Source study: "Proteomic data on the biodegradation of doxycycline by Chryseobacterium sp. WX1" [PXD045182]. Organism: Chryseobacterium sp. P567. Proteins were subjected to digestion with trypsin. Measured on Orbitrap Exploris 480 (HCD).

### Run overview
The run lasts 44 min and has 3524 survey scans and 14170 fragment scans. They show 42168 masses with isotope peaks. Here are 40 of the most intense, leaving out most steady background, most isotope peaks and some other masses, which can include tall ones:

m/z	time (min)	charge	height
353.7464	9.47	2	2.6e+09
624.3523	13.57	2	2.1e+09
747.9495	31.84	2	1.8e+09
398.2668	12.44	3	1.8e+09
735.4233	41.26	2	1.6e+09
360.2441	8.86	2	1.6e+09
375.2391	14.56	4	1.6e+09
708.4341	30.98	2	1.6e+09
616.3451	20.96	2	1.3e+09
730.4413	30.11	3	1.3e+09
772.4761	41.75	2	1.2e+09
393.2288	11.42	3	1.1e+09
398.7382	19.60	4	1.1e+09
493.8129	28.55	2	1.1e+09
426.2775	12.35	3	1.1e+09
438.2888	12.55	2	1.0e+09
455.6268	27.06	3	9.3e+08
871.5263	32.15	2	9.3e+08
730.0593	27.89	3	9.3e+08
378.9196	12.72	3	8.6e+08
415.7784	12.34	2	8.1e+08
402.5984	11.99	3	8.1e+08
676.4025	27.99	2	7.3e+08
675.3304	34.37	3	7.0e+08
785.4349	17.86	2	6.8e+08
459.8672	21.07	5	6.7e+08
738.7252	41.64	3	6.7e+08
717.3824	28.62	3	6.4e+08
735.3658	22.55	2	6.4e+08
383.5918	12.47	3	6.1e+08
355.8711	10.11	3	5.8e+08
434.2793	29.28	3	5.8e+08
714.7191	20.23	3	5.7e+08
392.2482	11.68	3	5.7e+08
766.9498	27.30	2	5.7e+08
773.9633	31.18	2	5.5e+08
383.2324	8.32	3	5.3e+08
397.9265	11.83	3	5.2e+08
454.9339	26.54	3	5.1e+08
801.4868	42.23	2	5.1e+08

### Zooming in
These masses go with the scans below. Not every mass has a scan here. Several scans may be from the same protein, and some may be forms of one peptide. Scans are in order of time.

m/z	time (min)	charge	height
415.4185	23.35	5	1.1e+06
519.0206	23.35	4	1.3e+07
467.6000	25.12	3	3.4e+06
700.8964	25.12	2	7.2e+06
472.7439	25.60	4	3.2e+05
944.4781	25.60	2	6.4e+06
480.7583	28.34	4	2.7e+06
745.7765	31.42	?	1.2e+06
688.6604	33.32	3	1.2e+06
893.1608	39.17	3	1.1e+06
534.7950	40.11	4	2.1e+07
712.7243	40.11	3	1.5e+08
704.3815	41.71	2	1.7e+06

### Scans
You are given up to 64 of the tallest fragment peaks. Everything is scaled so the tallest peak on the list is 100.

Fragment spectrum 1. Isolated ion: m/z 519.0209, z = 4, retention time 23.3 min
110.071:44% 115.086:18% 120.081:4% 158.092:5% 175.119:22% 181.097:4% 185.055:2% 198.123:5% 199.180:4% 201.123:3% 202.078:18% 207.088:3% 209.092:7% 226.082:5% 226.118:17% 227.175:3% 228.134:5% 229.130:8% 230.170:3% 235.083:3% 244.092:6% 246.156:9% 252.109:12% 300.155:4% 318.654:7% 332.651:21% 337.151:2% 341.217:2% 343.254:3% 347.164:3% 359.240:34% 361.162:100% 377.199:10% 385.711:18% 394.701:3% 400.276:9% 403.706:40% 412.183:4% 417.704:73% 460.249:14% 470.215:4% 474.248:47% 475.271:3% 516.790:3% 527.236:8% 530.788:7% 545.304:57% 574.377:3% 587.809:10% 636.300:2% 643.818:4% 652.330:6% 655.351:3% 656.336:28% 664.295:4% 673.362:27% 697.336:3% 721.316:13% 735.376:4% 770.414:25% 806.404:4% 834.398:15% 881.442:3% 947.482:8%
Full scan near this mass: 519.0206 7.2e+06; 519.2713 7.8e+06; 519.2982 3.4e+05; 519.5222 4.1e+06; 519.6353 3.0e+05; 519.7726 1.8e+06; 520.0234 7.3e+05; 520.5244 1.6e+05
Shortlist:
1. HNFAGHGIIINEPQADIAR | 99%
From: Dihydrolipoyl dehydrogenase (lpdA, A0A411DQB5, Chryseobacterium indologenes)
Explained peaks: 175.119: y1 | 246.156: y2 | 359.240: y3 | 545.304: y5 | 673.362: y6 | 770.414: y7 | 385.711: y7^2 | 252.109: b2 | 470.215: b4 | 527.236: b5 | 664.295: b6 | 332.651: b6^2 | 721.316: b7 | 361.162: b7^2 | 834.398: b8 | 417.704: b8^2 | 947.482: b9 | 474.248: b9^2 | 530.788: b10^2 | 587.809: b11^2 | 652.330: b12^2 | 158.092: y1-17 | 229.130: y2-17 | 655.351: y6-18 | 656.336: y6-17 | 377.199: y7-17^2 | 881.442: y8-18 | 235.083: b2-17 | 643.818: b12-17^2 | 636.300: a6 | 806.404: a8 | 198.123: int. PQ-28 | 199.180: int. II-28 | 226.082: int. NE-18 | 226.118: int. PQ | 227.175: int. II | 228.134: int. IN | 244.092: int. NE | 300.155: int. ADI | 341.217: int. IIN | 412.183: int. PQAD | 110.071: Imm-H | 120.081: Imm-F

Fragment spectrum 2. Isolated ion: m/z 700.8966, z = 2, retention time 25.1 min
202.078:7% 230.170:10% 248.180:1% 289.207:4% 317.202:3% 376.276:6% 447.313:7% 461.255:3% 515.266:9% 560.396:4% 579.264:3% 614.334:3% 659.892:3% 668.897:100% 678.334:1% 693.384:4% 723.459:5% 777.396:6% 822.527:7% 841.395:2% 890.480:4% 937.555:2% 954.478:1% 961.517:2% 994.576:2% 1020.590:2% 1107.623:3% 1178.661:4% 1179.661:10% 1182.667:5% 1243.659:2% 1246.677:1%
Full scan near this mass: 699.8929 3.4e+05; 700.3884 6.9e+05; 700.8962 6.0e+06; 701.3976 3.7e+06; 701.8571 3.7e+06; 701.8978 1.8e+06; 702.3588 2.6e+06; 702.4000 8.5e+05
Shortlist:
1. [TMT6plex]-SM[Oxidation]DVYIAK[TMT6plex] | 99%
From: DNA-binding response regulator (AOB46_08200, A0A0N0ZXA0, Chryseobacterium indologenes)
Explained peaks: 376.276: y1 | 447.313: y2 | 560.396: y3 | 723.459: y4 | 822.527: y5 | 937.555: y6 | 317.202: b1 | 579.264: b3 | 678.334: b4 | 841.395: b5 | 954.478: b6 | 1020.590: y7-64 | 515.266: b3-64 | 614.334: b4-64 | 777.396: b5-64 | 890.480: b6-64 | 961.517: b7-64 | 289.207: a1 | 668.897: parent-64^2 | 230.170: intact tag

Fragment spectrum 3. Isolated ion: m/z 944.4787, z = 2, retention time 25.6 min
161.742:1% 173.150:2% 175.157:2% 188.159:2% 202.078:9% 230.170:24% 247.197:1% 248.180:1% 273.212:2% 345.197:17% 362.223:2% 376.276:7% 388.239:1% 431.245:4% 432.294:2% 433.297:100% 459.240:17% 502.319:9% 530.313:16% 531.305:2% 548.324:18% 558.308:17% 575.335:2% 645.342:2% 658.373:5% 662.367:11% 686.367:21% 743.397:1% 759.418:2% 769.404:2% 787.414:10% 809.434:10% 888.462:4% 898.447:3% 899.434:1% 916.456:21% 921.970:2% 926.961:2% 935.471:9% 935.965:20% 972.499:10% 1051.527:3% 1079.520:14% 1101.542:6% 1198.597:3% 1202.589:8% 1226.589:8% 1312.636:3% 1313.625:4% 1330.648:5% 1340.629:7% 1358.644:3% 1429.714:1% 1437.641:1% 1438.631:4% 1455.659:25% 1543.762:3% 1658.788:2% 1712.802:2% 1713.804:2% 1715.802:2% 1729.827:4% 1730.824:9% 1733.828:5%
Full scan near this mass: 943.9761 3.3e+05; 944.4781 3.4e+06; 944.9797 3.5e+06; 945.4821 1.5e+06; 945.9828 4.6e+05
Shortlist:
1. [TMT6plex]-DNVQTEYFNN[Deamidated]GK[TMT6plex] | 99%
From: Lipocalin-like domain-containing protein (EU348_02635, A0A411DIG0, Chryseobacterium indologenes)
Explained peaks: 376.276: y1 | 433.297: y2 | 548.324: y3 | 662.367: y4 | 809.434: y5 | 972.499: y6 | 1101.542: y7 | 1202.589: y8 | 1330.648: y9 | 1429.714: y10 | 1543.762: y11 | 345.197: b1 | 459.240: b2 | 558.308: b3 | 686.367: b4 | 787.414: b5 | 916.456: b6 | 1079.520: b7 | 1226.589: b8 | 1340.629: b9 | 1455.659: b10 | 645.342: y4-17 | 1312.636: y9-18 | 1313.625: y9-17 | 769.404: b5-18 | 898.447: b6-18 | 899.434: b6-17 | 1437.641: b10-18 | 1438.631: b10-17 | 431.245: a2 | 530.313: a3 | 658.373: a4 | 759.418: a5 | 888.462: a6 | 1051.527: a7 | 1198.597: a8 | 935.471: parent-18^2 | 935.965: parent-17^2 | 230.170: intact tag

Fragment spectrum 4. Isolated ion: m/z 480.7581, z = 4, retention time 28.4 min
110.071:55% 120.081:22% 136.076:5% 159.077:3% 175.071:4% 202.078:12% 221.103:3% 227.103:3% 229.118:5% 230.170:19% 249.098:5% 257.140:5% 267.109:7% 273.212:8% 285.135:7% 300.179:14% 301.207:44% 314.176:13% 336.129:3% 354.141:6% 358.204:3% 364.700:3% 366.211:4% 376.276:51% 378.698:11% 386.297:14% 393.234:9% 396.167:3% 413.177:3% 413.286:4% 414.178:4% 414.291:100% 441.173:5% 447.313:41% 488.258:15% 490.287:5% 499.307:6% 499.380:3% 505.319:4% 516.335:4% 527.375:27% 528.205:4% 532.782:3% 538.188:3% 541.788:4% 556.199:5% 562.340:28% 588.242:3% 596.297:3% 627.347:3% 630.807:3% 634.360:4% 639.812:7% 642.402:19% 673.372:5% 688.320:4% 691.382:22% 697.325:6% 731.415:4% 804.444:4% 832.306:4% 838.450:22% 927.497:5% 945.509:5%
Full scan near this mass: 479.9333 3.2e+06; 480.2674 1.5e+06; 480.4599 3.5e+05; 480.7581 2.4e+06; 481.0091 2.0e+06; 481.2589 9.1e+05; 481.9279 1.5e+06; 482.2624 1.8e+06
Shortlist:
1. [TMT6plex]-ALLDSSEHFEN[Deamidated]AK[TMT6plex] | 99%
From: Dihydrolipoyl dehydrogenase (lpdA, A0A411DQB5, Chryseobacterium indologenes)
Explained peaks: 376.276: y1 | 447.313: y2 | 562.340: y3 | 691.382: y4 | 838.450: y5 | 488.258: y6^2 | 596.297: y8^2 | 639.812: y9^2 | 697.325: y10^2 | 301.207: b1 | 414.291: b2 | 527.375: b3 | 642.402: b4 | 945.509: b7 | 541.788: b8^2 | 673.372: y4-18 | 630.807: y9-18^2 | 688.320: y10-18^2 | 927.497: b7-18 | 532.782: b8-18^2 | 273.212: a1 | 386.297: a2 | 499.380: a3 | 175.071: int. SS | 229.118: int. LD | 249.098: int. EH-18 | 257.140: int. HF-28 | 267.109: int. EH | 285.135: int. HF | 336.129: int. SEH-18 | 354.141: int. SEH | 396.167: int. EHF-18 | 414.178: int. EHF | 441.173: int. SSEH | 110.071: Imm-H | 120.081: Imm-F | 230.170: intact tag

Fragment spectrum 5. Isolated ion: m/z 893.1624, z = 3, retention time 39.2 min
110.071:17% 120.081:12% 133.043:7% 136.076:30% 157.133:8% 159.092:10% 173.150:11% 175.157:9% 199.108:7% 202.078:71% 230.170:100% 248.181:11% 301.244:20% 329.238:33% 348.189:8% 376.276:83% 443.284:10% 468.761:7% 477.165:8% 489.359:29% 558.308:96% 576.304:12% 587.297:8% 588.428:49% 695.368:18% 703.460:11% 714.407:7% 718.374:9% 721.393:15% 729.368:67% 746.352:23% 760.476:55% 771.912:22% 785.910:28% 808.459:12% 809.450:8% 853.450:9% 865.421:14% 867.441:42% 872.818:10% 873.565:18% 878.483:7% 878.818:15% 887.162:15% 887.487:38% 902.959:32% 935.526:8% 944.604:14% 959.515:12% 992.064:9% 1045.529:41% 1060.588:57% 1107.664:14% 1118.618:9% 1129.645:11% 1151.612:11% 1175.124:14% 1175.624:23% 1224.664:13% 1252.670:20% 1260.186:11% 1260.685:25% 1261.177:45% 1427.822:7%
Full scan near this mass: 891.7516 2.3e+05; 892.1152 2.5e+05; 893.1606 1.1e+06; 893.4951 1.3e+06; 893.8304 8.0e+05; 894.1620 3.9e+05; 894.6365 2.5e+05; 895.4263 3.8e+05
Shortlist: no reliable match

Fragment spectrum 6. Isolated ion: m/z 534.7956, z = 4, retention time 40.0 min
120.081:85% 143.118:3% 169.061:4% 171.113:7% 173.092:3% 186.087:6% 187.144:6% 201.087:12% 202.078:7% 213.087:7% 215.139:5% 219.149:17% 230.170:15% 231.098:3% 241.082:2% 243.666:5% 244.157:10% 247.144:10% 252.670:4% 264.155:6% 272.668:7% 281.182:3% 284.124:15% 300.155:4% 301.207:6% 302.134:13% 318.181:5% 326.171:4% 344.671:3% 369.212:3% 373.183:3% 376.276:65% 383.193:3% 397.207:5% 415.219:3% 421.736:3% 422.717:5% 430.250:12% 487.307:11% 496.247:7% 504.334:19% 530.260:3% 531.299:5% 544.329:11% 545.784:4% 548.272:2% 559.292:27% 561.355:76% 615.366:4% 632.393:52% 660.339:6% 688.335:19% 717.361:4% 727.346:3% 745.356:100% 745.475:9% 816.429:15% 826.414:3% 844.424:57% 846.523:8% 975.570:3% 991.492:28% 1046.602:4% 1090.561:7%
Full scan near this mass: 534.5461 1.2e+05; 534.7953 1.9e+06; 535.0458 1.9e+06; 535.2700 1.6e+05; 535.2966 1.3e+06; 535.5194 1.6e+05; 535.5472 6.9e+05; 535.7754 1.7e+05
Shortlist:
1. [TMT6plex]-AEEEGVFVAETLAGQK[TMT6plex] | 99%
From: Dihydrolipoyl dehydrogenase (lpdA, A0A411DQB5, Chryseobacterium indologenes)
Explained peaks: 376.276: y1 | 504.334: y2 | 252.670: y2^2 | 561.355: y3 | 281.182: y3^2 | 632.393: y4 | 745.475: y5 | 846.523: y6 | 975.570: y7 | 1046.602: y8 | 301.207: b1 | 430.250: b2 | 559.292: b3 | 688.335: b4 | 745.356: b5 | 844.424: b6 | 991.492: b7 | 1090.561: b8 | 487.307: y2-17 | 244.157: y2-17^2 | 544.329: y3-17 | 272.668: y3-17^2 | 615.366: y4-17 | 727.346: b5-18 | 826.414: b6-18 | 531.299: a3 | 660.339: a4 | 717.361: a5 | 816.429: a6 | 143.118: int. VA-28 | 171.113: int. VA | 173.092: int. AE-28 | 186.087: int. GQ | 187.144: int. TL-28 | 201.087: int. AE | 213.087: int. ET-18 | 215.139: int. TL | 219.149: int. VF-28 | 231.098: int. ET | 247.144: int. VF | 284.124: int. AET-18 | 300.155: int. VAE | 302.134: int. AET | 318.181: int. FVA | 415.219: int. AETL | 120.081: Imm-F | 230.170: intact tag

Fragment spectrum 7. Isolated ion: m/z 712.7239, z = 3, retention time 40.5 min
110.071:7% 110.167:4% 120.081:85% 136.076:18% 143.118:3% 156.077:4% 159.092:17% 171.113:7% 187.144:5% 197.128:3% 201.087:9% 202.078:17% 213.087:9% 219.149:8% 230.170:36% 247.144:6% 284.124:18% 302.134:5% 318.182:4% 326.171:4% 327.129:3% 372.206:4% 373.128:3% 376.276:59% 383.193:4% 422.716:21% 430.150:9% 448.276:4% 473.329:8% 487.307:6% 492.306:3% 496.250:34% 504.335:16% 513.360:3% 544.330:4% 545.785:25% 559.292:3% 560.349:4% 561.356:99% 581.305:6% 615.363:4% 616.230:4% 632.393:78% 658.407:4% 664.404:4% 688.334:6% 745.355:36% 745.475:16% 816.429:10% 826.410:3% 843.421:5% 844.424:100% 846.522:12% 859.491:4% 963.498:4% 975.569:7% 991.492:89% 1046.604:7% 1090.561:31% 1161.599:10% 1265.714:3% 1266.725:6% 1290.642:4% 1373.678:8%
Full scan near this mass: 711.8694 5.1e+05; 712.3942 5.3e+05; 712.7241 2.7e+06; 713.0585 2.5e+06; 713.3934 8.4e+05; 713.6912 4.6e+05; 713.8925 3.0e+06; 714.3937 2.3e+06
Same neutral mass as scan 6, at another charge. Recurring here: scan 6's y1, y2, y3, y4, y5, y6, y7 and y8.
Shortlist:
1. [TMT6plex]-AEEEGVFVAETLAGQK[TMT6plex] | 99%
From: Dihydrolipoyl dehydrogenase (lpdA, A0A411DQB5, Chryseobacterium indologenes)
Explained peaks: 376.276: y1 | 504.335: y2 | 561.356: y3 | 632.393: y4 | 745.475: y5 | 846.522: y6 | 975.569: y7 | 1046.604: y8 | 559.292: b3 | 688.334: b4 | 745.355: b5 | 844.424: b6 | 991.492: b7 | 1090.561: b8 | 1161.599: b9 | 1290.642: b10 | 487.307: y2-17 | 544.330: y3-17 | 615.363: y4-17 | 826.410: b6-18 | 1373.678: b11-18 | 816.429: a6 | 963.498: a7 | 143.118: int. VA-28 | 171.113: int. VA | 201.087: int. AE | 219.149: int. VF-28 | 247.144: int. VF | 284.124: int. AET-18 | 302.134: int. AET | 318.182: int. FVA | 120.081: Imm-F | 230.170: intact tag

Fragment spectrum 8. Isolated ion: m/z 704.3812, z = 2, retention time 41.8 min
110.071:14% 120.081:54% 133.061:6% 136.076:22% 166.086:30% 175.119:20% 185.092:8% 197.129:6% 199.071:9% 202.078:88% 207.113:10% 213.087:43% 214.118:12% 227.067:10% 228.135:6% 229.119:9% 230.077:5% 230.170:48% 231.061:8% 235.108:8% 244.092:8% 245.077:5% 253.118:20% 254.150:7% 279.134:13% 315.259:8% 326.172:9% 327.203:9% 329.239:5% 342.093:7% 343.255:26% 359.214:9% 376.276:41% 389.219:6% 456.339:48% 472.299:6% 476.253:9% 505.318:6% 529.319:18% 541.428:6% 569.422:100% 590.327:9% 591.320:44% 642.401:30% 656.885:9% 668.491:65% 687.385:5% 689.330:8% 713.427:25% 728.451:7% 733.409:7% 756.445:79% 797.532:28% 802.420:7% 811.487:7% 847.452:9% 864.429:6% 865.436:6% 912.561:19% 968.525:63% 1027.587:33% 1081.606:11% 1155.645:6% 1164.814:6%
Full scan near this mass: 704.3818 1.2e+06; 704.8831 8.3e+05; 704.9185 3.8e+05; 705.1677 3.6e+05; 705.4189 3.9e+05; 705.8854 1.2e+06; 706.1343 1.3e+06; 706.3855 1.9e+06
Shortlist:
1. [TMT6plex]-ILLVEDDQSF | 99%
From: DNA-binding response regulator (AOB46_08200, A0A0N0ZXA0, Chryseobacterium indologenes)
Explained peaks: 166.086: y1 | 253.118: y2 | 343.255: b1 | 456.339: b2 | 569.422: b3 | 668.491: b4 | 797.532: b5 | 912.561: b6 | 1027.587: b7 | 1155.645: b8 | 235.108: y2-18 | 315.259: a1 | 541.428: a3 | 120.081: Imm-F | 230.170: intact tag

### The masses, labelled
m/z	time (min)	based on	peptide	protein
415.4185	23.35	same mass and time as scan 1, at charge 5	HNFAGHGIIINEPQADIAR	lpdA
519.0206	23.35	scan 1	HNFAGHGIIINEPQADIAR	lpdA
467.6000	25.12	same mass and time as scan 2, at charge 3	[TMT6plex]-SM[Oxidation]DVYIAK[TMT6plex]	DNA-binding response regulator (A0A0N0ZXA0)
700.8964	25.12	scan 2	[TMT6plex]-SM[Oxidation]DVYIAK[TMT6plex]	DNA-binding response regulator (A0A0N0ZXA0)
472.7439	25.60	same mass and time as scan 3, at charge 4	[TMT6plex]-DNVQTEYFNN[Deamidated]GK[TMT6plex]	Lipocalin-like domain-containing protein (A0A411DIG0)
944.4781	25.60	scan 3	[TMT6plex]-DNVQTEYFNN[Deamidated]GK[TMT6plex]	Lipocalin-like domain-containing protein (A0A411DIG0)
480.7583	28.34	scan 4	[TMT6plex]-ALLDSSEHFEN[Deamidated]AK[TMT6plex]	lpdA
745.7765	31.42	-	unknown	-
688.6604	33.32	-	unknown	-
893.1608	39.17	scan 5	unknown	-
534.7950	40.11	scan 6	[TMT6plex]-AEEEGVFVAETLAGQK[TMT6plex]	lpdA
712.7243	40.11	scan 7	[TMT6plex]-AEEEGVFVAETLAGQK[TMT6plex]	lpdA
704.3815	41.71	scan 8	[TMT6plex]-ILLVEDDQSF	DNA-binding response regulator (A0A0N0ZXA0)

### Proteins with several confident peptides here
- Scans 1, 4, 6 and 7: 3 peptides of Dihydrolipoyl dehydrogenase (lpdA, A0A411DQB5, Chryseobacterium indologenes). These scans cover residues 52-83 and 324-339 of its 467 residues.
- Scans 2 and 8: 2 peptides of DNA-binding response regulator (AOB46_08200, A0A0N0ZXA0, Chryseobacterium indologenes). These scans cover residues 5-14 and 194-201 of its 228 residues.